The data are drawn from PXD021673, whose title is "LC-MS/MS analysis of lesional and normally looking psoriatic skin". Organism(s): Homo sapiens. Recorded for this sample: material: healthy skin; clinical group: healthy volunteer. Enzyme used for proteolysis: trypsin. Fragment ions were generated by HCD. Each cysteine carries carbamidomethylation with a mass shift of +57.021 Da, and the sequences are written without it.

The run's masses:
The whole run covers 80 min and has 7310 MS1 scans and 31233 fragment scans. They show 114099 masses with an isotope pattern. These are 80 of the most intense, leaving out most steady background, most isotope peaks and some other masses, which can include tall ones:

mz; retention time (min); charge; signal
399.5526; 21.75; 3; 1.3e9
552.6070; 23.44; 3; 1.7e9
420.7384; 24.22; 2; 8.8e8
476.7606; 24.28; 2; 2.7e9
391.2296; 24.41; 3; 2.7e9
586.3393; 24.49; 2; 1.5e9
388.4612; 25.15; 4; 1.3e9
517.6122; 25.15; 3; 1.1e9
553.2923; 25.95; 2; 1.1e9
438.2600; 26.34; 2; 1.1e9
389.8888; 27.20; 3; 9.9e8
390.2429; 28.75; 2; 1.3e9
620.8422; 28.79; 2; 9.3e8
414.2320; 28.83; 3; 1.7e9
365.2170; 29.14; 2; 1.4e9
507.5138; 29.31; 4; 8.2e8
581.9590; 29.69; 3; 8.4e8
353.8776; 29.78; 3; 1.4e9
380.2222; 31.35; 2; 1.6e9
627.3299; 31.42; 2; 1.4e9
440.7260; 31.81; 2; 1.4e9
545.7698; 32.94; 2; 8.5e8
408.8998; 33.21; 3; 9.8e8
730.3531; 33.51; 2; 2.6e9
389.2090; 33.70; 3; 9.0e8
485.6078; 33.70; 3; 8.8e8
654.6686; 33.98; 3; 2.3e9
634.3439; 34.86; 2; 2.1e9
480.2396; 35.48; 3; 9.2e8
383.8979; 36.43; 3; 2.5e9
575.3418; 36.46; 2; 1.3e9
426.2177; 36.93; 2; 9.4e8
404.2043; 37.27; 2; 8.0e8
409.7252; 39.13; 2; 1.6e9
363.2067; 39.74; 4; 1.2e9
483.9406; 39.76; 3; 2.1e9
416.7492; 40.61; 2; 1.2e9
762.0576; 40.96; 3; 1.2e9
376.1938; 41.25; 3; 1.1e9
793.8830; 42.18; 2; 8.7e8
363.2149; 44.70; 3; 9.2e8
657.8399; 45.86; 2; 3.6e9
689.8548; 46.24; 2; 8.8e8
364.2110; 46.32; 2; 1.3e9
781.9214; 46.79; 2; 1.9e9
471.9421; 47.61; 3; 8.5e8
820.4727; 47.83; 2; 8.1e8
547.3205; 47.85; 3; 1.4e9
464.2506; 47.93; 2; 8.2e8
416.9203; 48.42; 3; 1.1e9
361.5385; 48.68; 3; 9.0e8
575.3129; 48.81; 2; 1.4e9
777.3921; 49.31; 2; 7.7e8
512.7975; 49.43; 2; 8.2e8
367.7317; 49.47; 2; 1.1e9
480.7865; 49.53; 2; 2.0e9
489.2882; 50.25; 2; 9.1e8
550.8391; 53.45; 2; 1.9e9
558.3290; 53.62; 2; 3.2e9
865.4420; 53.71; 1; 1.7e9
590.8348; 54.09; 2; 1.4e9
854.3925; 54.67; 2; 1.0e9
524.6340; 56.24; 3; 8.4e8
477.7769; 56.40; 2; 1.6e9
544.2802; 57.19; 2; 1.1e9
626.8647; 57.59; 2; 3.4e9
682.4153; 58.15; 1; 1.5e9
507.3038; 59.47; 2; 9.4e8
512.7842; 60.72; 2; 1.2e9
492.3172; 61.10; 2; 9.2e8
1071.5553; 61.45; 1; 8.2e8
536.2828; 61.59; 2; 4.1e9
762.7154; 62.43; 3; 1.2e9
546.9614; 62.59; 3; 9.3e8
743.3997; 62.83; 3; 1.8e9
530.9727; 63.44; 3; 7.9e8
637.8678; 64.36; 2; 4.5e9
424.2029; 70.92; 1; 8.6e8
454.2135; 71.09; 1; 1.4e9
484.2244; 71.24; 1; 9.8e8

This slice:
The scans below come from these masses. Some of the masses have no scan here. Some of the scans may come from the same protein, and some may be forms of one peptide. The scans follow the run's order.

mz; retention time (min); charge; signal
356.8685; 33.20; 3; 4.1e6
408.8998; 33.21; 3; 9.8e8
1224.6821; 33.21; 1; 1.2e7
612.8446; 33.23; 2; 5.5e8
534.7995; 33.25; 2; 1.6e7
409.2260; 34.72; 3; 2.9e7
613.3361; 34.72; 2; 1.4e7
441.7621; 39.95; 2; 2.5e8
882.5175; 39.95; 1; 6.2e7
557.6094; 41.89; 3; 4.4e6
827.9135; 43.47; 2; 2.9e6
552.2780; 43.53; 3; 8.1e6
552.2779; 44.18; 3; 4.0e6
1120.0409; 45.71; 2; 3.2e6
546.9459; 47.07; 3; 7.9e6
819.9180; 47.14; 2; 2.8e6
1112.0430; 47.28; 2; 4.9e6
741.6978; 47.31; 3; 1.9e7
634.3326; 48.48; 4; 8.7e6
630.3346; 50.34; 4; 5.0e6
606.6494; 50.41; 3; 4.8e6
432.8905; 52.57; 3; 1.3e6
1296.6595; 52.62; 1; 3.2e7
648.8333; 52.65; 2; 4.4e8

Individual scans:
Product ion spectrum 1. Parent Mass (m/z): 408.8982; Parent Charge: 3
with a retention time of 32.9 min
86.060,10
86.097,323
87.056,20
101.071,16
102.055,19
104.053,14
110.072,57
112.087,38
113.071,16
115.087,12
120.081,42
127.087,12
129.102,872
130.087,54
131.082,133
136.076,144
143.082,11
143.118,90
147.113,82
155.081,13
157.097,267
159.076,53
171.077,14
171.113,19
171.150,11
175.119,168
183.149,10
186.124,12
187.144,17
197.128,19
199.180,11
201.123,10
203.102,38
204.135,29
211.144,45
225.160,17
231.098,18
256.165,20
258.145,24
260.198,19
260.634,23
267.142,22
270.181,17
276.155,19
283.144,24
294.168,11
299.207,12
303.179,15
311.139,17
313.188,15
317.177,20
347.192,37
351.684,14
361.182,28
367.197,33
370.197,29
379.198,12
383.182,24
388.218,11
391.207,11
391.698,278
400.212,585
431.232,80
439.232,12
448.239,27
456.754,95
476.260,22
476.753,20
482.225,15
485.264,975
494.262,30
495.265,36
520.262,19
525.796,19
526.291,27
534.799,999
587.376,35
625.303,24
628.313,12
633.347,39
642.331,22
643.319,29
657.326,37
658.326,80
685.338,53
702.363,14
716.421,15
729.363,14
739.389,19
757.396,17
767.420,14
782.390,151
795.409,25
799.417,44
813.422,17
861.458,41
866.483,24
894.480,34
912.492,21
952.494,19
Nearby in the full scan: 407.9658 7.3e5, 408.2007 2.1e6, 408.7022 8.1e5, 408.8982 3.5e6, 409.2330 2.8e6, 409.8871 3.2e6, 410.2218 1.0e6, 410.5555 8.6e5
Fragment matches: 175.119 = y1 +R | 361.182 = y3 +GE | 702.363 = y6 +GQR | 351.684 = y6(2+) | 799.417 = y7 +P | 400.212 = y7(2+) | 912.492 = y8 +L | 456.754 = y8(2+) | 485.264 = y9(2+) +G | 534.799 = y10(2+) +V | 157.097 = b2 +GV | 256.165 = b3 +V | 313.188 = b4 +G | 628.313 = y5-NH3 | 685.338 = y6-NH3 | 782.390 = y7-NH3 | 391.207 = y7-H2O(2+) | 391.698 = y7-NH3(2+) | 448.239 = y8-NH3(2+) | 952.494 = y9-NH3 | 476.260 = y9-H2O(2+) | 476.753 = y9-NH3(2+) | 526.291 = y10-NH3(2+) | 129.102 = a2 | 127.087 = internal-PG-CO | 143.118 = internal-GL-CO | 155.081 = internal-PG | 171.113 = internal-GL | 183.149 = internal-LP-CO | 211.144 = internal-LP | 270.181 = internal-VGL | 625.303 = internal-PGQRGE | 86.097 = imm L/I | 101.071 = imm Q | 102.055 = imm E | 112.087 = imm R-NH3
Possible identities: {"GVVGLPGQRGER": "very strong, 99%"}

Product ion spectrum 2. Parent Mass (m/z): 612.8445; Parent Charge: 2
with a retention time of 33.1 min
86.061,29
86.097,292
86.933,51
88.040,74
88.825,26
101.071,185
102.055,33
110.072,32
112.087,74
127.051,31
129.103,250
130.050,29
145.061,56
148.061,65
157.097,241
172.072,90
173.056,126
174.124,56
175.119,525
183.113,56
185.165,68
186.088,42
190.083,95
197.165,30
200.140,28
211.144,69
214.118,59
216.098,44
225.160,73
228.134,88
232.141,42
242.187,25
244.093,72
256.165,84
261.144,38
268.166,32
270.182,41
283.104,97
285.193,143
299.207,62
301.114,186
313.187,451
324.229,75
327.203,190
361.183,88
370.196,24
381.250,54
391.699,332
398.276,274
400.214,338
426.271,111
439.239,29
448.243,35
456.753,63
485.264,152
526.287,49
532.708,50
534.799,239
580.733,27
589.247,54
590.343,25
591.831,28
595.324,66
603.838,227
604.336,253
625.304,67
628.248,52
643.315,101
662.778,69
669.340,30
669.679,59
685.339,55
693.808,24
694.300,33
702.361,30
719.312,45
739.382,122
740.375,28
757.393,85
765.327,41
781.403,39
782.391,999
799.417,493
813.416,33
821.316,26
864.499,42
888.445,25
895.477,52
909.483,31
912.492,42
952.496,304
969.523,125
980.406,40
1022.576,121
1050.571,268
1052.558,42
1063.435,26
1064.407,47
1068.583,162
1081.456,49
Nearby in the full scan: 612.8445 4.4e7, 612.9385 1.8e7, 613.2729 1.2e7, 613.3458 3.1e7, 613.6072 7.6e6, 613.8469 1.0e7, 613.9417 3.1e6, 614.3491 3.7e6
Same neutral mass as scan 1, in a different charge state and at about the same time. Shared peaks include that scan's y3, y6, y7, y7(2+), y8, y8(2+), y9(2+) and y10(2+).
Fragment matches: 175.119 = y1 +R | 361.183 = y3 +GE | 702.361 = y6 +GQR | 799.417 = y7 +P | 400.214 = y7(2+) | 912.492 = y8 +L | 456.753 = y8(2+) | 969.523 = y9 +G | 485.264 = y9(2+) | 1068.583 = y10 +V | 534.799 = y10(2+) | 157.097 = b2 +GV | 256.165 = b3 +V | 313.187 = b4 +G | 426.271 = b5 +L | 864.499 = b9 | 1050.571 = b11 +GE | 685.339 = y6-NH3 | 781.403 = y7-H2O | 782.391 = y7-NH3 | 391.699 = y7-NH3(2+) | 895.477 = y8-NH3 | 448.243 = y8-NH3(2+) | 952.496 = y9-NH3 | 526.287 = y10-NH3(2+) | 129.103 = a2 | 285.193 = a4 | 398.276 = a5 | 1022.576 = a11 | 603.838 = precursor-H2O(2+) | 604.336 = precursor-NH3(2+) | 186.088 = internal-GQ | 211.144 = internal-LP | 268.166 = internal-GLP | 270.182 = internal-VGL | 439.239 = internal-PGQR | 625.304 = internal-PGQRGE | 86.097 = imm L/I | 101.071 = imm Q | 102.055 = imm E | 112.087 = imm R-NH3
Possible identities: {"GVVGLPGQRGER": "very strong, 99%"}

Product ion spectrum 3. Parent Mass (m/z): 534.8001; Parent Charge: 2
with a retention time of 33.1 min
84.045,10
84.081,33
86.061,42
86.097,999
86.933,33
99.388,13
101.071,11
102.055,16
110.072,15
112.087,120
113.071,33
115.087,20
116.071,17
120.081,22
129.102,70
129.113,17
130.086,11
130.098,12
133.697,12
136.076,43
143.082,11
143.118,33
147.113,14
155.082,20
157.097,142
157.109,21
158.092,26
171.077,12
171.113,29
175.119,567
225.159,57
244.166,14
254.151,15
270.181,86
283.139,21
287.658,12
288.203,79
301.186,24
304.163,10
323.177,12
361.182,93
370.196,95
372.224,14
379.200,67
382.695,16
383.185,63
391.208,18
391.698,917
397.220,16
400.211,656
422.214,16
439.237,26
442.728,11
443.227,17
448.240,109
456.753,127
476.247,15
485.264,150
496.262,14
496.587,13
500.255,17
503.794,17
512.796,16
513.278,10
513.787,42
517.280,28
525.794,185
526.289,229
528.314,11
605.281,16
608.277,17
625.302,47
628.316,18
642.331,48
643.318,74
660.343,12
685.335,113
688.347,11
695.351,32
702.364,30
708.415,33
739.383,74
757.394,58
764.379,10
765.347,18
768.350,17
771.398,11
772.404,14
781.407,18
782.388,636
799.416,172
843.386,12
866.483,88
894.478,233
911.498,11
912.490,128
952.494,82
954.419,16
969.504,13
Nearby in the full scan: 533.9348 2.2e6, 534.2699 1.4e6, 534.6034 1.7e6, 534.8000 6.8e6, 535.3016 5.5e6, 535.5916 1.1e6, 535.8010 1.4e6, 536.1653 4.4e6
Compared with scan 1, the neutral mass is about 156.09 Da lighter. The peaks in common include scan 1's y1, y3, y6, y7, y7(2+), y8(2+) and y9(2+). Moved by the same mass: scan 1's b4 to 157.097 (b2 here).
Fragment matches: 175.119 = y1 +R | 304.163 = y2 +E | 361.182 = y3 +G | 517.280 = y4 +R | 323.177 = y5(2+) +Q | 702.364 = y6 +G | 799.416 = y7 +P | 400.211 = y7(2+) | 456.753 = y8(2+) +L | 485.264 = y9(2+) +G | 157.097 = b2 +VG | 270.181 = b3 +L | 708.415 = b7 | 894.478 = b9 +GE | 157.109 = y1-H2O | 158.092 = y1-NH3 | 500.255 = y4-NH3 | 628.316 = y5-NH3 | 685.335 = y6-NH3 | 781.407 = y7-H2O | 782.388 = y7-NH3 | 391.208 = y7-H2O(2+) | 391.698 = y7-NH3(2+) | 448.240 = y8-NH3(2+) | 952.494 = y9-NH3 | 129.102 = a2 | 866.483 = a9 | 525.794 = precursor-H2O(2+) | 526.289 = precursor-NH3(2+) | 143.118 = internal-GL-CO | 155.082 = internal-PG | 171.113 = internal-GL | 283.139 = internal-PGQ | 439.237 = internal-PGQR | 496.262 = internal-PGQRG | 625.302 = internal-PGQRGE | 84.045 = imm E-H2O | 86.097 = imm L/I | 101.071 = imm Q | 102.055 = imm E | 112.087 = imm R-NH3 | 129.113 = imm R
Possible identities: {"VGLPGQRGER": "very strong, 99%"}

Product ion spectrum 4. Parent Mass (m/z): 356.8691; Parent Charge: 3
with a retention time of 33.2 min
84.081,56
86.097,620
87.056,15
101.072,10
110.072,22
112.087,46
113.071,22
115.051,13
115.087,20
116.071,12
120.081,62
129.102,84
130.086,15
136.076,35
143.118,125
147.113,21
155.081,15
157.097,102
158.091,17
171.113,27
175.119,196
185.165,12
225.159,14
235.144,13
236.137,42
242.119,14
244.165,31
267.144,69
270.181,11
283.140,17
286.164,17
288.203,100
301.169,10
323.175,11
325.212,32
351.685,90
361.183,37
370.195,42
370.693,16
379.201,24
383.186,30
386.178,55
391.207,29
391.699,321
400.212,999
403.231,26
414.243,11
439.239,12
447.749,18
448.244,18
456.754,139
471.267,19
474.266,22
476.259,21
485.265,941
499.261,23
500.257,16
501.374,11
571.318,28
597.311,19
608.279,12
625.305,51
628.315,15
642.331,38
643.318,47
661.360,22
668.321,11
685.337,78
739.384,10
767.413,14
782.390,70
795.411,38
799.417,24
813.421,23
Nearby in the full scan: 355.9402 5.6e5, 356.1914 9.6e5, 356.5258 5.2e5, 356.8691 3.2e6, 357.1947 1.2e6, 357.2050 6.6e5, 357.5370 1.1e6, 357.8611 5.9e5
Same neutral mass as scan 3, in a different charge state and at about the same time. The peaks in common include scan 3's b3, y1, y3, y5(2+), y7, y7(2+), y8(2+) and y9(2+).
Fragment matches: 175.119 = y1 +R | 361.183 = y3 +GE | 323.175 = y5(2+) +QR | 351.685 = y6(2+) +G | 799.417 = y7 +P | 400.212 = y7(2+) | 267.144 = y7(3+) | 456.754 = y8(2+) +L | 485.265 = y9(2+) +G | 157.097 = b2 +VG | 270.181 = b3 +L | 158.091 = y1-NH3 | 500.257 = y4-NH3 | 628.315 = y5-NH3 | 685.337 = y6-NH3 | 782.390 = y7-NH3 | 391.207 = y7-H2O(2+) | 391.699 = y7-NH3(2+) | 448.244 = y8-NH3(2+) | 476.259 = y9-H2O(2+) | 129.102 = a2 | 143.118 = internal-GL-CO | 155.081 = internal-PG | 171.113 = internal-GL | 283.140 = internal-PGQ | 439.239 = internal-PGQR | 625.305 = internal-PGQRGE | 86.097 = imm L/I | 101.072 = imm Q | 112.087 = imm R-NH3
Possible identities: {"VGLPGQRGER": "very strong, 99%"}

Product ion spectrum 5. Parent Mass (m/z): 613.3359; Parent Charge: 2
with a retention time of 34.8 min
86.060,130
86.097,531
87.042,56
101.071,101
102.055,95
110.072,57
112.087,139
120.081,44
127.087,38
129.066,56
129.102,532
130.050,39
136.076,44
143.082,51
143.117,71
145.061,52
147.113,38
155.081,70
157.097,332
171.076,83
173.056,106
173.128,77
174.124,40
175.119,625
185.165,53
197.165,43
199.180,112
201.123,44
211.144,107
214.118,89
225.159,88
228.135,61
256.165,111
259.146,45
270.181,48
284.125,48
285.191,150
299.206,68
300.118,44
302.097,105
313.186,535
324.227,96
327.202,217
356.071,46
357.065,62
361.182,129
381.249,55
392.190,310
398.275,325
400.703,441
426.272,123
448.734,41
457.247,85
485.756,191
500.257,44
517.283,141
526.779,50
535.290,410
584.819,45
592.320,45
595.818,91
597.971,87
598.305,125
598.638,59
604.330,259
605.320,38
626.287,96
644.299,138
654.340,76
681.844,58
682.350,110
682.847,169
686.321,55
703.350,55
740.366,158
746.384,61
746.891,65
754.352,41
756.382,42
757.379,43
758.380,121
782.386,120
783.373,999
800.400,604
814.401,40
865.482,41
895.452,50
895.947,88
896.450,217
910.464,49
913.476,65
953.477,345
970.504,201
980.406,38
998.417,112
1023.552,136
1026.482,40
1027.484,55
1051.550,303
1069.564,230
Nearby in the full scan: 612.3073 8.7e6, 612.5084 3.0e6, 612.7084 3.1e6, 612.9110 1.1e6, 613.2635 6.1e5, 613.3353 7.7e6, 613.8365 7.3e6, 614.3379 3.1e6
Compared with scan 2, this peptide measures about 0.98 Da heavier. Recurring here: that scan's b2, b3, b4, b5, y1 and y3. Moved by the same mass, divided by the ion's charge: scan 2's b9 to 865.482, b11 to 1051.550, y6 to 703.350, y7 to 800.400, y7(2+) to 400.703.
Fragment matches: 175.119 = y1 +R | 361.182 = y3 +GE | 517.283 = y4 +R | 703.350 = y6 +GQ[Deamidated] | 800.400 = y7 +P | 400.703 = y7(2+) | 913.476 = y8 +L | 457.247 = y8(2+) | 970.504 = y9 +G | 485.756 = y9(2+) | 1069.564 = y10 +V | 535.290 = y10(2+) | 584.819 = y11(2+) +V | 157.097 = b2 +GV | 256.165 = b3 +V | 313.186 = b4 +G | 426.272 = b5 +L | 865.482 = b9 | 1051.550 = b11 +GE | 500.257 = y4-NH3 | 686.321 = y6-NH3 | 782.386 = y7-H2O | 783.373 = y7-NH3 | 392.190 = y7-NH3(2+) | 896.450 = y8-NH3 | 448.734 = y8-NH3(2+) | 953.477 = y9-NH3 | 526.779 = y10-NH3(2+) | 129.102 = a2 | 285.191 = a4 | 398.275 = a5 | 1023.552 = a11 | 604.330 = precursor-H2O(2+) | 127.087 = internal-PG-CO | 155.081 = internal-PG | 211.144 = internal-LP | 270.181 = internal-VGL | 284.125 = internal-PGQ[Deamidated] | 626.287 = internal-PGQ[Deamidated]RGE | 86.097 = imm L/I | 102.055 = imm E | 112.087 = imm R-NH3
Possible identities: {"GVVGLPGQ[Deamidated]RGER": "very strong, 98%"}

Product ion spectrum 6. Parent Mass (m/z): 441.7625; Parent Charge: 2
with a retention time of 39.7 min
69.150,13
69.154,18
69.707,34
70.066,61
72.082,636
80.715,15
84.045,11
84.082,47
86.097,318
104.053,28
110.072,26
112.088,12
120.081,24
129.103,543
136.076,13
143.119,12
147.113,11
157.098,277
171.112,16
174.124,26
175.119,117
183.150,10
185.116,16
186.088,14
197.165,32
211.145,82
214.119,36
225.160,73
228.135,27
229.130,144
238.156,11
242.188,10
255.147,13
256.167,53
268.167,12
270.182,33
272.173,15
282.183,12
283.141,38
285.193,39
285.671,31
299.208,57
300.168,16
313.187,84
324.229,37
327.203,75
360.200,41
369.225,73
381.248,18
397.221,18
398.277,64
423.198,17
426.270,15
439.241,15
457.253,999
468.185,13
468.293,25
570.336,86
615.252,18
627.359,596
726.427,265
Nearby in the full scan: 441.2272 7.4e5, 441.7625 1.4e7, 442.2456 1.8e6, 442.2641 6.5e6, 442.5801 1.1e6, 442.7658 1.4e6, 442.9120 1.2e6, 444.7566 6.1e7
Against scan 1, the neutral mass is about 342.16 Da lighter. Shared peaks include that scan's b2, b3, b4 and y1. Moved by the same mass, divided by the ion's charge: that scan's y6 to 360.200 (y3 here), y7 to 457.253 (y4 here), y7(2+) to 229.130 (y4(2+) here), y8 to 570.336 (y5 here), y8(2+) to 285.671 (y5(2+) here).
Fragment matches: 175.119 = y1 +R | 360.200 = y3 +GQ | 457.253 = y4 +P | 229.130 = y4(2+) | 570.336 = y5 +L | 285.671 = y5(2+) | 627.359 = y6 +G | 726.427 = y7 +V | 157.098 = b2 +GV | 256.167 = b3 +V | 313.187 = b4 +G | 426.270 = b5 +L | 439.241 = y4-H2O | 238.156 = b3-H2O | 129.103 = a2 | 285.193 = a4 | 398.277 = a5 | 143.119 = internal-GL-CO | 171.112 = internal-GL | 183.150 = internal-LP-CO | 186.088 = internal-GQ | 211.145 = internal-LP | 268.167 = internal-GLP | 270.182 = internal-VGL | 283.141 = internal-PGQ | 70.066 = imm P | 72.082 = imm V | 84.045 = imm Q-NH3 | 86.097 = imm L/I | 112.088 = imm R-NH3
Possible identities: {"GVVGLPGQR": "very strong, 99%"}
Probable co-eluting peptide: DSAHGFLKVPPR [z=3] - 272.173 = y2 | 369.225 = y3 | 468.185 = b5 | 468.293 = y4 | 615.252 = b6

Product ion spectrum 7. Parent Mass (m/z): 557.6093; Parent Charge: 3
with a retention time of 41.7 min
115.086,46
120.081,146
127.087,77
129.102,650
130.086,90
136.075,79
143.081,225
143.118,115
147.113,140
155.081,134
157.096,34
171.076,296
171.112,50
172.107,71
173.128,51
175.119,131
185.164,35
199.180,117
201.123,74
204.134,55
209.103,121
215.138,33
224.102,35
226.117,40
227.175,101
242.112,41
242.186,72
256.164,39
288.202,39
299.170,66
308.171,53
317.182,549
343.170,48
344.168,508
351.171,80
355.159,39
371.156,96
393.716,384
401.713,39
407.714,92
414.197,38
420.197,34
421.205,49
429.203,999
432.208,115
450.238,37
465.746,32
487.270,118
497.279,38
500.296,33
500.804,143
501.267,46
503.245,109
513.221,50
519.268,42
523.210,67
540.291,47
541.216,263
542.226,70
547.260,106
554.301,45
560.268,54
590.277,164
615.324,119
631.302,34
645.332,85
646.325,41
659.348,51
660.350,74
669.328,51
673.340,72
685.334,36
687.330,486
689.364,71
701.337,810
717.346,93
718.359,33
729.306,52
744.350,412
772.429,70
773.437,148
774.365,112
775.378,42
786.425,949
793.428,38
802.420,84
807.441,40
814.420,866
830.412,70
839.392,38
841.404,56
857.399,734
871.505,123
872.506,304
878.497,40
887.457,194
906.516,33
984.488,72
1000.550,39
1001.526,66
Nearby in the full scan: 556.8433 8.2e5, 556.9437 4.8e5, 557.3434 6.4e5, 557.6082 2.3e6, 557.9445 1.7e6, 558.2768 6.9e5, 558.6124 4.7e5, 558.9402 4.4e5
Fragment matches: 147.113 = y1 +K | 204.134 = y2 +G | 317.182 = y3 +P[Oxidation] | 503.245 = y5 +GE | 590.277 = y6 +S | 687.330 = y7 +P | 344.168 = y7(2+) | 744.350 = y8 +G | 857.399 = y9 +P[Oxidation] | 429.203 = y9(2+) | 343.170 = b3 +GER | 547.260 = b5 +GF | 701.337 = b7 +PG | 351.171 = b7(2+) | 814.420 = b8 +L | 407.714 = b8(2+) | 984.488 = b10 +P[Oxidation]G | 129.102 = y1-H2O | 130.086 = y1-NH3 | 299.170 = y3-H2O | 839.392 = y9-H2O | 420.197 = y9-H2O(2+) | 519.268 = a5 | 673.340 = a7 | 786.425 = a8 | 127.087 = internal-PG-CO | 143.081 = internal-P[Oxidation]G-CO | 143.118 = internal-GL-CO | 155.081 = internal-PG | 171.076 = internal-P[Oxidation]G | 171.112 = internal-GL | 224.102 = internal-GPS-H2O | 242.112 = internal-GPS | 355.159 = internal-P[Oxidation]GPS | 371.156 = internal-PSGE | 120.081 = imm F
Possible identities: {"GERGFPGLP[Oxidation]GPSGEP[Oxidation]GK": "moderate, 75%", "something unlisted": "very weak, 25%"}

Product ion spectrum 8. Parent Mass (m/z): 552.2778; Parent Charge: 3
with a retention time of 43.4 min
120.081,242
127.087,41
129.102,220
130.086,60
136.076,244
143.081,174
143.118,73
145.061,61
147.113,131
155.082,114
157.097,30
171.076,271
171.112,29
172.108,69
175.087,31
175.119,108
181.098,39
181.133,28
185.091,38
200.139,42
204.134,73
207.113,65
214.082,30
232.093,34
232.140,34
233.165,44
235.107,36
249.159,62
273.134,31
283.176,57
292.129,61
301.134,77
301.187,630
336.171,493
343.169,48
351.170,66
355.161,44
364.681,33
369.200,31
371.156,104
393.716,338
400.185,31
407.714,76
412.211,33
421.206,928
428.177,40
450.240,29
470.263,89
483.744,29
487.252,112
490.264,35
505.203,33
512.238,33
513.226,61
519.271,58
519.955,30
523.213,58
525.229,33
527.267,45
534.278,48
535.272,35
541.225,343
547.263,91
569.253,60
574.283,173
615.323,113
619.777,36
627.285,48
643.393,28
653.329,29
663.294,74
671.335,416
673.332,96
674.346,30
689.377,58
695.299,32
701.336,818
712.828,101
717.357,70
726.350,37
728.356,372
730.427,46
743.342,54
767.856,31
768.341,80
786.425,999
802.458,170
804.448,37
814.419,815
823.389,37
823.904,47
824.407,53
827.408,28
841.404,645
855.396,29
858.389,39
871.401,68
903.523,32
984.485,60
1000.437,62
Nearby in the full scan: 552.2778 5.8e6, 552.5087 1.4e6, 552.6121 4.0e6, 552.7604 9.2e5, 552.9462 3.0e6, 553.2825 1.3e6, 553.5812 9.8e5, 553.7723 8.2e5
Fragment matches: 147.113 = y1 +K | 204.134 = y2 +G | 301.187 = y3 +P | 487.252 = y5 +GE | 574.283 = y6 +S | 671.335 = y7 +P | 336.171 = y7(2+) | 728.356 = y8 +G | 364.681 = y8(2+) | 841.404 = y9 +P[Oxidation] | 421.206 = y9(2+) | 343.169 = b3 +GER | 547.263 = b5 +GF | 701.336 = b7 +PG | 351.170 = b7(2+) | 814.419 = b8 +L | 407.714 = b8(2+) | 984.485 = b10 +P[Oxidation]G | 726.350 = b15(2+) | 129.102 = y1-H2O | 130.086 = y1-NH3 | 283.176 = y3-H2O | 653.329 = y7-H2O | 823.389 = y9-H2O | 627.285 = b6-NH3 | 483.744 = b10-H2O(2+) | 519.271 = a5 | 786.425 = a8 | 127.087 = internal-PG-CO | 143.081 = internal-P[Oxidation]G-CO | 143.118 = internal-GL-CO | 145.061 = internal-SG | 155.082 = internal-PG | 157.097 = internal-PS-CO | 171.076 = internal-P[Oxidation]G | 171.112 = internal-GL | 185.091 = internal-PS | 355.161 = internal-P[Oxidation]GPS | 371.156 = internal-PSGE | 525.229 = internal-PSGEPG | 541.225 = internal-P[Oxidation]GPSGE | 120.081 = imm F
Possible identities: {"GERGFPGLP[Oxidation]GPSGEPGK": "strong, 90%"}

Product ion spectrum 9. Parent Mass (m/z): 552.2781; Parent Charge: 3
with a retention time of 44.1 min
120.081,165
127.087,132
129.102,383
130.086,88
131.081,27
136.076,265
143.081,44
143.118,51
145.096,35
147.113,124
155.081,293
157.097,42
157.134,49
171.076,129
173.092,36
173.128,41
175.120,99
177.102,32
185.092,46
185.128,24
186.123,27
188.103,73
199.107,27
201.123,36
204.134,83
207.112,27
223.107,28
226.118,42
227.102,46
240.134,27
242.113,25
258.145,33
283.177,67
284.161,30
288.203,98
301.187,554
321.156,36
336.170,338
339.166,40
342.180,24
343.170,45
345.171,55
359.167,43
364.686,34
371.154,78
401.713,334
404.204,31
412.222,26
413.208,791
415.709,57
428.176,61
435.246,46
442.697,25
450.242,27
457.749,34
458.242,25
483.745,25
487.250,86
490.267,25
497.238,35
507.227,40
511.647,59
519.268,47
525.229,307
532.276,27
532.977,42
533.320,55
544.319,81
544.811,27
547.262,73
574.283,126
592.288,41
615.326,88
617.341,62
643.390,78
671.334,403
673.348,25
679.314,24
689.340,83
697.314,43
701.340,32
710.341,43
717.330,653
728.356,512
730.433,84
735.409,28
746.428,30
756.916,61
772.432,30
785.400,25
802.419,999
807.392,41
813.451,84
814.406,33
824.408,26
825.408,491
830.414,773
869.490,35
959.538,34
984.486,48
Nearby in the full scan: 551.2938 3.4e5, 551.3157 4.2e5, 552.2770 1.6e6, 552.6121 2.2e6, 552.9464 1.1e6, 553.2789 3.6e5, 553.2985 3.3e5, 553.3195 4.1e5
Same precursor as scan 8. A modification may sit on another residue here, which would move the fragments between the two sites. The peaks in common include that scan's y2, y3, y5, y6, y7, y7(2+), y8 and y8(2+).
Fragment matches: 147.113 = y1 +K | 204.134 = y2 +G | 301.187 = y3 +P | 487.250 = y5 +GE | 574.283 = y6 +S | 671.334 = y7 +P | 336.170 = y7(2+) | 728.356 = y8 +G | 364.686 = y8(2+) | 825.408 = y9 +P | 413.208 = y9(2+) | 343.170 = b3 +GER | 547.262 = b5 +GF | 717.330 = b7 +P[Oxidation]G | 359.167 = b7(2+) | 830.414 = b8 +L | 415.709 = b8(2+) | 984.486 = b10 +PG | 129.102 = y1-H2O | 130.086 = y1-NH3 | 186.123 = y2-H2O | 283.177 = y3-H2O | 284.161 = y3-NH3 | 412.222 = y4-H2O | 710.341 = y8-H2O | 807.392 = y9-H2O | 404.204 = y9-H2O(2+) | 483.745 = b10-H2O(2+) | 519.268 = a5 | 689.340 = a7 | 802.419 = a8 | 127.087 = internal-PG-CO | 143.081 = internal-P[Oxidation]G-CO | 155.081 = internal-PG | 157.097 = internal-PS-CO | 171.076 = internal-P[Oxidation]G | 185.092 = internal-PS | 199.107 = internal-EP-CO | 227.102 = internal-EP | 242.113 = internal-GPS | 339.166 = internal-PGPS | 371.154 = internal-PSGE | 525.229 = internal-PGPSGE | 120.081 = imm F
Possible identities: {"GERGFP[Oxidation]GLPGPSGEPGK": "moderate, 75%", "something unlisted": "very weak, 25%"}

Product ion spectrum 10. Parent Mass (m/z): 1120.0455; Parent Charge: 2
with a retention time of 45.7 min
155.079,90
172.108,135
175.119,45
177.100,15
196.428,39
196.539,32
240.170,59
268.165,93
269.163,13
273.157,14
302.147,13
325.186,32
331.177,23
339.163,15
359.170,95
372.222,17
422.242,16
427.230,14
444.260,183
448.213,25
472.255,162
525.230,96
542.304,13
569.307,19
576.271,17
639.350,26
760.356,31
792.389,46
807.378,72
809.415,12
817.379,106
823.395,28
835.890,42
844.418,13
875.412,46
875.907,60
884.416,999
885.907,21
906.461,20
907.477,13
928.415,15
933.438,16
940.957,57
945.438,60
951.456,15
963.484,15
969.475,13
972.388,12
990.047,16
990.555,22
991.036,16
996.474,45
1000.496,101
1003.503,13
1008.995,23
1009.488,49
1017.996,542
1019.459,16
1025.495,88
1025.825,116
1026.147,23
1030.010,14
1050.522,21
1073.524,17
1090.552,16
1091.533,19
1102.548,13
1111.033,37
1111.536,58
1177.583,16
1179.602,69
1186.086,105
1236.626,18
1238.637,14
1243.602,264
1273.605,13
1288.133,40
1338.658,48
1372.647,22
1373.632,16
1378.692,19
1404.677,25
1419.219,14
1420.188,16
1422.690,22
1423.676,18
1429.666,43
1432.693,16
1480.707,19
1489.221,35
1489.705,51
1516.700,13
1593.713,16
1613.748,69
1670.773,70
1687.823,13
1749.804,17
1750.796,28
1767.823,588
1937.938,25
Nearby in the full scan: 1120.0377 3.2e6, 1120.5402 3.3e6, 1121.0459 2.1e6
Fragment matches: 175.119 = y1 +R | 448.213 = y4 +SGE | 576.271 = y6 +GA | 760.356 = y8 +PS | 817.379 = y9 +G | 945.438 = y10 +Q | 1073.524 = y11 +K | 1243.602 = y13 +P[Oxidation]G | 1372.647 = y14 +E | 1429.666 = y15 +G | 1516.700 = y16 +S | 1613.748 = y17 +P | 807.378 = y17(2+) | 1670.773 = y18 +G | 835.890 = y18(2+) | 1767.823 = y19 +P | 884.416 = y19(2+) | 940.957 = y20(2+) +L | 1937.938 = y21 +G | 969.475 = y21(2+) | 1017.996 = y22(2+) +P | 1091.533 = y23(2+) +F | 302.147 = b3 +GFP | 359.170 = b4 +G | 472.255 = b5 +L | 569.307 = b6 +P | 996.474 = b11 | 1422.690 = b15 | 928.415 = y10-NH3 | 1749.804 = y19-H2O | 1750.796 = y19-NH3 | 875.412 = y19-H2O(2+) | 875.907 = y19-NH3(2+) | 1008.995 = y22-H2O(2+) | 1009.488 = y22-NH3(2+) | 1404.677 = b15-H2O | 823.395 = b18-H2O(2+) | 177.100 = a2 | 331.177 = a4 | 444.260 = a5 | 1111.033 = precursor-H2O(2+) | 268.165 = internal-PGL | 325.186 = internal-GLPG | 339.163 = internal-PGPS | 422.242 = internal-PGLPG | 427.230 = internal-P[Oxidation]GKQ | 525.230 = internal-PGPSGE | 1111.536 = precursor-H2O(2+) M+1
Possible identities: {"GFPGLPGPSGEP[Oxidation]GKQGPSGASGER": "moderate, 75%", "something unlisted": "very weak, 25%"}

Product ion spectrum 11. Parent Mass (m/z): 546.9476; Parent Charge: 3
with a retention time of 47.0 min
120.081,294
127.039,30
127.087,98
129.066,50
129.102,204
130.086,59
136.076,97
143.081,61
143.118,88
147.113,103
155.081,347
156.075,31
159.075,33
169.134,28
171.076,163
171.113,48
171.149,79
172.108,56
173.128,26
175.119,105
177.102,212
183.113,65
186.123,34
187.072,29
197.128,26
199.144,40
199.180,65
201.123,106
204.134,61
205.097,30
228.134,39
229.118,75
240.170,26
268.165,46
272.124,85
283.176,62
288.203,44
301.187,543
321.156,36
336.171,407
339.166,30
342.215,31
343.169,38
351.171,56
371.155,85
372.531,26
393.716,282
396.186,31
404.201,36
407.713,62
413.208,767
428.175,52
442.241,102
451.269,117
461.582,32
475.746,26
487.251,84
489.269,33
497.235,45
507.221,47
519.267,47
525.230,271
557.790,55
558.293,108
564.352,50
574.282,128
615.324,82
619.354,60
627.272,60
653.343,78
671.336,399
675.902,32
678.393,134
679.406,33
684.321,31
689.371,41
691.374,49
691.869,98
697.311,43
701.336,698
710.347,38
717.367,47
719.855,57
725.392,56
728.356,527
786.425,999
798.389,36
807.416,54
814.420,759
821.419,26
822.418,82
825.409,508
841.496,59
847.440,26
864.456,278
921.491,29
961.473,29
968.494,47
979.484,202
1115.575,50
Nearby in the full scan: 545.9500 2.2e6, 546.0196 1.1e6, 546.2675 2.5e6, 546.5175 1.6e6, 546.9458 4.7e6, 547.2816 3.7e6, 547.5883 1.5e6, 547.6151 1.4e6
Against scan 8, this peptide measures about 15.99 Da lighter. The peaks in common include that scan's y1, y2, y3, y5, y6, y7, y7(2+) and y8. Moved by the same mass, divided by the ion's charge: that scan's b10 to 968.494, y9 to 825.409, y9(2+) to 413.208.
Fragment matches: 147.113 = y1 +K | 204.134 = y2 +G | 301.187 = y3 +P | 487.251 = y5 +GE | 574.282 = y6 +S | 671.336 = y7 +P | 336.171 = y7(2+) | 728.356 = y8 +G | 825.409 = y9 +P | 413.208 = y9(2+) | 187.072 = b2 +GE | 343.169 = b3 +R | 701.336 = b7 | 351.171 = b7(2+) | 814.420 = b8 +L | 407.713 = b8(2+) | 968.494 = b10 +PG | 129.102 = y1-H2O | 130.086 = y1-NH3 | 186.123 = y2-H2O | 283.176 = y3-H2O | 710.347 = y8-H2O | 404.201 = y9-H2O(2+) | 475.746 = b10-H2O(2+) | 159.075 = a2 | 786.425 = a8 | 127.087 = internal-PG-CO | 143.118 = internal-GL-CO | 155.081 = internal-PG | 171.113 = internal-GL | 177.102 = internal-GF-CO | 205.097 = internal-GF | 268.165 = internal-PGL | 339.166 = internal-PGPS | 371.155 = internal-PSGE | 396.186 = internal-PGPSG | 525.230 = internal-PGPSGE | 120.081 = imm F
Possible identities: {"GERGFPGLPGPSGEPGK": "very strong, 99%"}

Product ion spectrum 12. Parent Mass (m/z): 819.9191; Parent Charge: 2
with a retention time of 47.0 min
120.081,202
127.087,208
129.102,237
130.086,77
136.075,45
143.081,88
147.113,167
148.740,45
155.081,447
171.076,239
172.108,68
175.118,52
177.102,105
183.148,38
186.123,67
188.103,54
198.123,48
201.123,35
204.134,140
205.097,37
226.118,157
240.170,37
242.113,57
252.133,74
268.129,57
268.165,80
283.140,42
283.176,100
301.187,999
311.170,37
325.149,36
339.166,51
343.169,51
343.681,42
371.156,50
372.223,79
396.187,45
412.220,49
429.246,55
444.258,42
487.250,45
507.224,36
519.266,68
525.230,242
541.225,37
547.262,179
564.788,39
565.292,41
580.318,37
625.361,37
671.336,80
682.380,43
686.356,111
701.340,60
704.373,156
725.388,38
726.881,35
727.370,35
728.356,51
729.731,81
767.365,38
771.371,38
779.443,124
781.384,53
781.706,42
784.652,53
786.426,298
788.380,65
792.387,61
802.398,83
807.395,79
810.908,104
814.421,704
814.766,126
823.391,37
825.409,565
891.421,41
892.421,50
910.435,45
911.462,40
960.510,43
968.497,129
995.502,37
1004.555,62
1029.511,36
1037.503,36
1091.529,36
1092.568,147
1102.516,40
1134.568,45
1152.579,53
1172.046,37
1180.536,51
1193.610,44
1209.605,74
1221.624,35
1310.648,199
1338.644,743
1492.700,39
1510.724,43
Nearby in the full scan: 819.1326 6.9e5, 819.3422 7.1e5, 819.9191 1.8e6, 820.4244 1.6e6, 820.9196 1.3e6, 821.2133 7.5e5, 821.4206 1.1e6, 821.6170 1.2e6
Same neutral mass as scan 11, at another charge and at about the same time. Recurring here: scan 11's b10, y1, y2, y3, y5, y7, y8 and y9.
Fragment matches: 147.113 = y1 +K | 204.134 = y2 +G | 301.187 = y3 +P | 487.250 = y5 +GE | 671.336 = y7 +PS | 728.356 = y8 +G | 825.409 = y9 +P | 1092.568 = y12 +PGL | 726.881 = y15(2+) +RGF | 343.169 = b3 +GER | 547.262 = b5 +GF | 701.340 = b7 +PG | 814.421 = b8 +L | 968.497 = b10 +PG | 1152.579 = b12 +PS | 1209.605 = b13 +G | 1338.644 = b14 +E | 129.102 = y1-H2O | 130.086 = y1-NH3 | 186.123 = y2-H2O | 283.176 = y3-H2O | 412.220 = y4-H2O | 807.395 = y9-H2O | 1221.624 = y13-H2O | 1134.568 = b12-H2O | 519.266 = a5 | 786.426 = a8 | 1310.648 = a14 | 810.908 = precursor-H2O(2+) | 127.087 = internal-PG-CO | 155.081 = internal-PG | 177.102 = internal-GF-CO | 205.097 = internal-GF | 242.113 = internal-GPS | 252.133 = internal-PGP | 268.165 = internal-PGL | 339.166 = internal-PGPS | 371.156 = internal-PSGE | 396.187 = internal-PGPSG | 525.230 = internal-PGPSGE | 120.081 = imm F
Possible identities: {"GERGFPGLPGPSGEPGK": "very strong, 99%"}

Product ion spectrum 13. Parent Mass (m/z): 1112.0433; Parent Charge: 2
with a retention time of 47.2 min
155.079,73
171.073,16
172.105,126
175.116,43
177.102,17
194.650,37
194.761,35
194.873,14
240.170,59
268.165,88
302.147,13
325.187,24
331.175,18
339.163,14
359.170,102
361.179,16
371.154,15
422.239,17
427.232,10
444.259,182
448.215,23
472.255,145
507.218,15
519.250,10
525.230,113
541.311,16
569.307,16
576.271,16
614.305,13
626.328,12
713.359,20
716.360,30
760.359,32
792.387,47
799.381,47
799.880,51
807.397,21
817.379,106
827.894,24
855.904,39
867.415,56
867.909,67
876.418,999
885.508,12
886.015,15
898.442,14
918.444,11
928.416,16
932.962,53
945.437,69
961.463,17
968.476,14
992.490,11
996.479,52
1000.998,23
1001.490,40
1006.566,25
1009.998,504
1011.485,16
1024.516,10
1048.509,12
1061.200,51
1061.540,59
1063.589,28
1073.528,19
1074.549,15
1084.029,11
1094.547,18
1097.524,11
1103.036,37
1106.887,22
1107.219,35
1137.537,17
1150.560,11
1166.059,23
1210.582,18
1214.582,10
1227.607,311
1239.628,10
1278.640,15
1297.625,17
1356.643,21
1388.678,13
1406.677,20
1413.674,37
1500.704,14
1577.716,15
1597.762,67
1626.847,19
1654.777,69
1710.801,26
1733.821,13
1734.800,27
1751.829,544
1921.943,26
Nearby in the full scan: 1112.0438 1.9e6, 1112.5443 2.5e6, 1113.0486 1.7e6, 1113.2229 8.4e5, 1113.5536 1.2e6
Fragment matches: 175.116 = y1 +R | 361.179 = y3 +GE | 448.215 = y4 +S | 519.250 = y5 +A | 576.271 = y6 +G | 760.359 = y8 +PS | 817.379 = y9 +G | 945.437 = y10 +Q | 1073.528 = y11 +K | 1227.607 = y13 +PG | 614.305 = y13(2+) | 1356.643 = y14 +E | 1413.674 = y15 +G | 1500.704 = y16 +S | 1597.762 = y17 +P | 799.381 = y17(2+) | 1654.777 = y18 +G | 827.894 = y18(2+) | 1751.829 = y19 +P | 876.418 = y19(2+) | 932.962 = y20(2+) +L | 1921.943 = y21 +G | 961.463 = y21(2+) | 1009.998 = y22(2+) +P | 302.147 = b3 +GFP | 359.170 = b4 +G | 472.255 = b5 +L | 569.307 = b6 +P | 626.328 = b7 +G | 996.479 = b11 | 1150.560 = b13 +PG | 1278.640 = b14 +K | 928.416 = y10-NH3 | 1210.582 = y13-NH3 | 1733.821 = y19-H2O | 1734.800 = y19-NH3 | 867.415 = y19-H2O(2+) | 867.909 = y19-NH3(2+) | 1000.998 = y22-H2O(2+) | 1001.490 = y22-NH3(2+) | 1388.678 = b15-H2O | 177.102 = a2 | 331.175 = a4 | 444.259 = a5 | 541.311 = a6 | 968.476 = a11 | 1103.036 = precursor-H2O(2+) | 268.165 = internal-PGL | 325.187 = internal-GLPG | 339.163 = internal-PGPS | 371.154 = internal-PSGE | 422.239 = internal-PGLPG | 525.230 = internal-PGPSGE | 799.880 = y17(2+) M+1
Possible identities: {"GFPGLPGPSGEPGKQGPSGASGER": "very strong, 99%"}

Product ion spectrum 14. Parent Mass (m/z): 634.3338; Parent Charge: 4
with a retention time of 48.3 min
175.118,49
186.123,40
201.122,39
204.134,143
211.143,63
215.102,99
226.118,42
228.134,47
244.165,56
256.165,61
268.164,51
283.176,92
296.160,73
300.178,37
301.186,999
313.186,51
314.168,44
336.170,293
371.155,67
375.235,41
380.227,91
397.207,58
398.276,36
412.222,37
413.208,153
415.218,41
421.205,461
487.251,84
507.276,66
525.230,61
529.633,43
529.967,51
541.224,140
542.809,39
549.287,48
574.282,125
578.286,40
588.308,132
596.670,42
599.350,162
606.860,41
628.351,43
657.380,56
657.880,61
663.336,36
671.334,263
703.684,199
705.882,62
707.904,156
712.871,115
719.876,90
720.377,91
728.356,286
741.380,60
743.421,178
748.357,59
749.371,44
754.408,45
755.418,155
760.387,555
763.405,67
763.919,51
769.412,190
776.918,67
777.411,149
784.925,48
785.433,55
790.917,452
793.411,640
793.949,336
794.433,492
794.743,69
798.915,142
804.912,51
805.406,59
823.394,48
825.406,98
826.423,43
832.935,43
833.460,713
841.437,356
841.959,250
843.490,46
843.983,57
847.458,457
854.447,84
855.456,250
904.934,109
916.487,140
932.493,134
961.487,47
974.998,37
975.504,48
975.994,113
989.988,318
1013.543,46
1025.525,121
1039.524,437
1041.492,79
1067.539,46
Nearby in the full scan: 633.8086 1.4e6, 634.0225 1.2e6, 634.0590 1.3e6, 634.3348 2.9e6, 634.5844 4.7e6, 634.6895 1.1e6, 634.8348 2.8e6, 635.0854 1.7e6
Relative to scan 8, the neutral mass is about 879.49 Da heavier. The peaks in common include that scan's y2, y3, y5, y6, y7, y7(2+), y8 and y9(2+). Moved by the same mass, divided by the ion's charge: scan 8's b7(2+) to 790.917 (b16(2+) here), b8(2+) to 847.458 (b17(2+) here).
Fragment matches: 204.134 = y2 +GK | 301.186 = y3 +P | 487.251 = y5 +GE | 574.282 = y6 +S | 671.334 = y7 +P | 336.170 = y7(2+) | 728.356 = y8 +G | 421.205 = y9(2+) +P[Oxidation] | 703.684 = y21(3+) | 741.380 = y22(3+) +L | 760.387 = y23(3+) +G | 793.411 = y24(3+) +V | 256.165 = b3 +GVV | 313.186 = b4 +G | 705.882 = b14(2+) | 790.917 = b16(2+) +P[Oxidation]G | 847.458 = b17(2+) +L | 932.493 = b19(2+) +P[Oxidation]G | 186.123 = y2-H2O | 283.176 = y3-H2O | 412.222 = y4-H2O | 823.394 = y9-H2O | 211.143 = internal-LP | 268.164 = internal-GLP | 371.155 = internal-PSGE | 397.207 = internal-P[Oxidation]GLP[Oxidation] | 525.230 = internal-PSGEPG | 541.224 = internal-P[Oxidation]GPSGE
Possible identities: {"GVVGLPGQRGERGFP[Oxidation]GLP[Oxidation]GPSGEPGK": "moderate, 65%", "GVVGLP[Oxidation]GQRGERGFPGLP[Oxidation]GPSGEPGK": "very weak, 5%", "something unlisted": "very weak, 30%"}
The site of the modification is ambiguous.

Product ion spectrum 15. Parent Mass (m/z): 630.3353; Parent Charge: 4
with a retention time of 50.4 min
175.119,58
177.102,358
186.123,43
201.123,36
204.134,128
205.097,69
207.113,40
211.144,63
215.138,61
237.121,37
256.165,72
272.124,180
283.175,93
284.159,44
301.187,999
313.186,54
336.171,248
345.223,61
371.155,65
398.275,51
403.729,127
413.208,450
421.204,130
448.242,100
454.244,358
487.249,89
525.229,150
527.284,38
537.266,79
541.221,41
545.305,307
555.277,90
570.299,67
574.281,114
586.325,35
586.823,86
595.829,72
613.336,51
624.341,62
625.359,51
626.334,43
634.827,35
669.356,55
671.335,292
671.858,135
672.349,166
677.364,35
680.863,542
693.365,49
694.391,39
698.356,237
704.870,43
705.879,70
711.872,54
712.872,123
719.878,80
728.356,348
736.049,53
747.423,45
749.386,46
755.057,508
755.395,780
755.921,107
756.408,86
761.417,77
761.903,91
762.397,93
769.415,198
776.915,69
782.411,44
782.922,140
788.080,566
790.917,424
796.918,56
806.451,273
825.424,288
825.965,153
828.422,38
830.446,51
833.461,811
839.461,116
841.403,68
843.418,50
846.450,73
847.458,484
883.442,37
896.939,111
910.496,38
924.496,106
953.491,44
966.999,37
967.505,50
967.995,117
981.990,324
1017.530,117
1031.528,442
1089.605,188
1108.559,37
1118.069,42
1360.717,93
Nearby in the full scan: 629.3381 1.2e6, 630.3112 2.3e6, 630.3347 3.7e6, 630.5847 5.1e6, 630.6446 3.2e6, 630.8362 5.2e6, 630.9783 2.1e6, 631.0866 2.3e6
Fragment matches: nothing assigned
Possible identities: unknown

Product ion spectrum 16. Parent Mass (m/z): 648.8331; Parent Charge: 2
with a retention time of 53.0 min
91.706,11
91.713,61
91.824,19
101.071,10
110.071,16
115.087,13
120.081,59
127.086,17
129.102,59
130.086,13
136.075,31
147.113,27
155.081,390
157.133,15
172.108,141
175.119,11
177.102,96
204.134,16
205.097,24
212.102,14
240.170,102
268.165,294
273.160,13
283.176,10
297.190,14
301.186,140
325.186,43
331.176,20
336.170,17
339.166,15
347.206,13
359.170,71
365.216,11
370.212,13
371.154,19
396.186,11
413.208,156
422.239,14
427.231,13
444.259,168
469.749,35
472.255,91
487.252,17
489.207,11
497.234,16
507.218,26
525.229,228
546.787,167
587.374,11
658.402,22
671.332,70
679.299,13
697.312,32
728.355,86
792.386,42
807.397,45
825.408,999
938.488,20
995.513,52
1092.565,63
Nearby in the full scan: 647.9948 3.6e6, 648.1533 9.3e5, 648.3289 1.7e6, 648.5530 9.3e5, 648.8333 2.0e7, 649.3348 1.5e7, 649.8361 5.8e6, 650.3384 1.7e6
Compared with scan 11, the neutral mass is about 342.17 Da lighter. Recurring here: scan 11's y2, y3, y5, y7, y7(2+), y8, y9 and y9(2+). Moved by the same mass: scan 11's b7 to 359.170 (b4 here), b8 to 472.255 (b5 here).
Fragment matches: 147.113 = y1 +K | 204.134 = y2 +G | 301.186 = y3 +P | 487.252 = y5 +GE | 671.332 = y7 +PS | 336.170 = y7(2+) | 728.355 = y8 +G | 825.408 = y9 +P | 413.208 = y9(2+) | 938.488 = y10 +L | 469.749 = y10(2+) | 995.513 = y11 +G | 1092.565 = y12 +P | 546.787 = y12(2+) | 205.097 = b2 +GF | 359.170 = b4 +PG | 472.255 = b5 +L | 129.102 = y1-H2O | 130.086 = y1-NH3 | 283.176 = y3-H2O | 807.397 = y9-H2O | 177.102 = a2 | 331.176 = a4 | 444.259 = a5 | 127.086 = internal-PG-CO | 155.081 = internal-PG | 268.165 = internal-PGL | 325.186 = internal-GLPG | 339.166 = internal-PGPS | 365.216 = internal-PGLP | 371.154 = internal-PSGE | 396.186 = internal-PGPSG | 422.239 = internal-PGLPG | 525.229 = internal-PGPSGE | 120.081 = imm F
Possible identities: {"GFPGLPGPSGEPGK": "very strong, 99%"}

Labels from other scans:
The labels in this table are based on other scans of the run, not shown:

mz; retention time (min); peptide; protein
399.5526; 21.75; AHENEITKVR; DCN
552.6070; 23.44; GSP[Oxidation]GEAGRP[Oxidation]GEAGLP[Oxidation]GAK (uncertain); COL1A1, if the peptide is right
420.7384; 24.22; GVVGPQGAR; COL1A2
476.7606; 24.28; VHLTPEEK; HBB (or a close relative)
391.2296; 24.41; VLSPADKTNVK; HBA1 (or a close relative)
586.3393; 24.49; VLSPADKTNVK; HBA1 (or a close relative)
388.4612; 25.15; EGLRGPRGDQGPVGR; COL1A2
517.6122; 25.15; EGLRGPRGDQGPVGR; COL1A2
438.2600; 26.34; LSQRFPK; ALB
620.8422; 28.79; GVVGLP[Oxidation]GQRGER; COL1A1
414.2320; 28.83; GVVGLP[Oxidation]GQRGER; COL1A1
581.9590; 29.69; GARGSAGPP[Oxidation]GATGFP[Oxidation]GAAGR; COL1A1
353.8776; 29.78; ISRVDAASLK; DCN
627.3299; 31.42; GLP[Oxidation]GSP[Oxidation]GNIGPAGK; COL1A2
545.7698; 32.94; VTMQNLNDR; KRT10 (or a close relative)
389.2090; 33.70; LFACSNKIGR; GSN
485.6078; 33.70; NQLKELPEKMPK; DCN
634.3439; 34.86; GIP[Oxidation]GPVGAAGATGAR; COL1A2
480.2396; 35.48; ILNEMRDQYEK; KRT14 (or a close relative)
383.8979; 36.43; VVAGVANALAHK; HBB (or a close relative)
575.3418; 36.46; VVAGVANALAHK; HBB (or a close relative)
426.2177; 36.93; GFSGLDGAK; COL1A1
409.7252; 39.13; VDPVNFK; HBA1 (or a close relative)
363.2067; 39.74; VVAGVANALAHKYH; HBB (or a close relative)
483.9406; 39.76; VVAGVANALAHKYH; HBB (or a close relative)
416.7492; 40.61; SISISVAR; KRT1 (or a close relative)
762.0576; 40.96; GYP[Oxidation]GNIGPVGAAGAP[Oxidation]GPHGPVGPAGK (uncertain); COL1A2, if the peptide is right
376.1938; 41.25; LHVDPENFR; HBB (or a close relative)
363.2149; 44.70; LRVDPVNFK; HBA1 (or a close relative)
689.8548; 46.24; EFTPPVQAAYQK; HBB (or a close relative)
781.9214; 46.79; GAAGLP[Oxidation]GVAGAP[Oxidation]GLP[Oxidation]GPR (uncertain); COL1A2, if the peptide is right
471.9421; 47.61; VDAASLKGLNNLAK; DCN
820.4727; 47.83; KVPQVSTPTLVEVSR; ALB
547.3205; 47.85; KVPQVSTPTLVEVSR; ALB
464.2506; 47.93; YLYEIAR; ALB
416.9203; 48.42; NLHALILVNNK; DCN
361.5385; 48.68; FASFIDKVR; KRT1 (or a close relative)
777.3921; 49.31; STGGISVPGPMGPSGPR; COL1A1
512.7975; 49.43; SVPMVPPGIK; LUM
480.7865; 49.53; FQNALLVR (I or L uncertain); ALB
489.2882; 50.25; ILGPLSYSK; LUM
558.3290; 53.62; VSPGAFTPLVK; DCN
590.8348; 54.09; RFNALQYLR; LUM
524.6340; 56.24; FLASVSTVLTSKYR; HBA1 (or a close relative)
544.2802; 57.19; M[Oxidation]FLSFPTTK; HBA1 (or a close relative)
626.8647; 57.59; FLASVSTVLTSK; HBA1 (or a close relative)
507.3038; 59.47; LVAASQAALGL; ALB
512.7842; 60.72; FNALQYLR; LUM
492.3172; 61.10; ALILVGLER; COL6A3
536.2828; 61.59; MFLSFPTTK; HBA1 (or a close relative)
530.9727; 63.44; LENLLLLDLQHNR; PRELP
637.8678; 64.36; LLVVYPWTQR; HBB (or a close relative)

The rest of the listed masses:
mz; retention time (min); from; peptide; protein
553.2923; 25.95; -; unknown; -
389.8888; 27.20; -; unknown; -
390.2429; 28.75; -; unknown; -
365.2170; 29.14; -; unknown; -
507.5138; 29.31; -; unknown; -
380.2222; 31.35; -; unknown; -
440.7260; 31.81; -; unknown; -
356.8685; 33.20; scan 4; VGLPGQRGER; COL1A1 (or a close relative)
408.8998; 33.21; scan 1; GVVGLPGQRGER; COL1A1
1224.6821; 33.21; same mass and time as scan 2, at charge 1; GVVGLPGQRGER; COL1A1
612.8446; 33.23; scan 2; GVVGLPGQRGER; COL1A1
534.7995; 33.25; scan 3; VGLPGQRGER; COL1A1 (or a close relative)
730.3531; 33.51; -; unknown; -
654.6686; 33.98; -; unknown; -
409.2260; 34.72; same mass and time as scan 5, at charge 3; GVVGLPGQ[Deamidated]RGER; COL1A1
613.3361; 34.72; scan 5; GVVGLPGQ[Deamidated]RGER; COL1A1
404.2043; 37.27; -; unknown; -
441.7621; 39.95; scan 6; GVVGLPGQR; COL1A1
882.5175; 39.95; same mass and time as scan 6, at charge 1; GVVGLPGQR; COL1A1
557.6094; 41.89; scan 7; GERGFPGLP[Oxidation]GPSGEP[Oxidation]GK (uncertain); COL1A1 (or a close relative), if the peptide is right
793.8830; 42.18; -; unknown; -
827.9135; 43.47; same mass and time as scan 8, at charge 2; GERGFPGLP[Oxidation]GPSGEPGK; COL1A1 (or a close relative)
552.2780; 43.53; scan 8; GERGFPGLP[Oxidation]GPSGEPGK; COL1A1 (or a close relative)
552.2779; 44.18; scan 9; GERGFP[Oxidation]GLPGPSGEPGK (uncertain); COL1A1 (or a close relative), if the peptide is right
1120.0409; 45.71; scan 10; GFPGLPGPSGEP[Oxidation]GKQGPSGASGER (uncertain); COL1A1, if the peptide is right
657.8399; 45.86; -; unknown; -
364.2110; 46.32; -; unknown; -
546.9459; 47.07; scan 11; GERGFPGLPGPSGEPGK; COL1A1 (or a close relative)
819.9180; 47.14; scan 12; GERGFPGLPGPSGEPGK; COL1A1 (or a close relative)
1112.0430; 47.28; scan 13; GFPGLPGPSGEPGKQGPSGASGER; COL1A1
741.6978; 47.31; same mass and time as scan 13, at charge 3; GFPGLPGPSGEPGKQGPSGASGER; COL1A1
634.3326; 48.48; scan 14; GVVGLPGQRGERGFP[Oxidation]GLP[Oxidation]GPSGEPGK (uncertain); COL1A1, if the peptide is right
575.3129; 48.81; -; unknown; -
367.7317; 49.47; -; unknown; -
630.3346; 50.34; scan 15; unknown; -
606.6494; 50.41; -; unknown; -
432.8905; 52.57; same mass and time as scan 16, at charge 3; GFPGLPGPSGEPGK; COL1A1 (or a close relative)
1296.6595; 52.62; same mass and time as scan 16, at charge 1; GFPGLPGPSGEPGK; COL1A1 (or a close relative)
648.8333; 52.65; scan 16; GFPGLPGPSGEPGK; COL1A1 (or a close relative)
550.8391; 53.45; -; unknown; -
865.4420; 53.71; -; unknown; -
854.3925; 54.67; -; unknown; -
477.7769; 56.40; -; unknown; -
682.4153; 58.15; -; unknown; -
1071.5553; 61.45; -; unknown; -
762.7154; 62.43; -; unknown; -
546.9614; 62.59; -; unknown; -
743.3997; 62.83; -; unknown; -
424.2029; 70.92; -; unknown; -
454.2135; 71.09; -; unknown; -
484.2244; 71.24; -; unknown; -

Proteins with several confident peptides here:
- Scans 1, 2, 3, 4, 5, 6, 8, 11, 12, 13 and 16: 6 peptides of Collagen alpha-1(I) chain (COL1A1, P02452). These scans cover residues 959-994 of its 1464 residues. 3 of the peptides could also come from a close relative. Scans 7, 9, 10 and 14 may belong here too.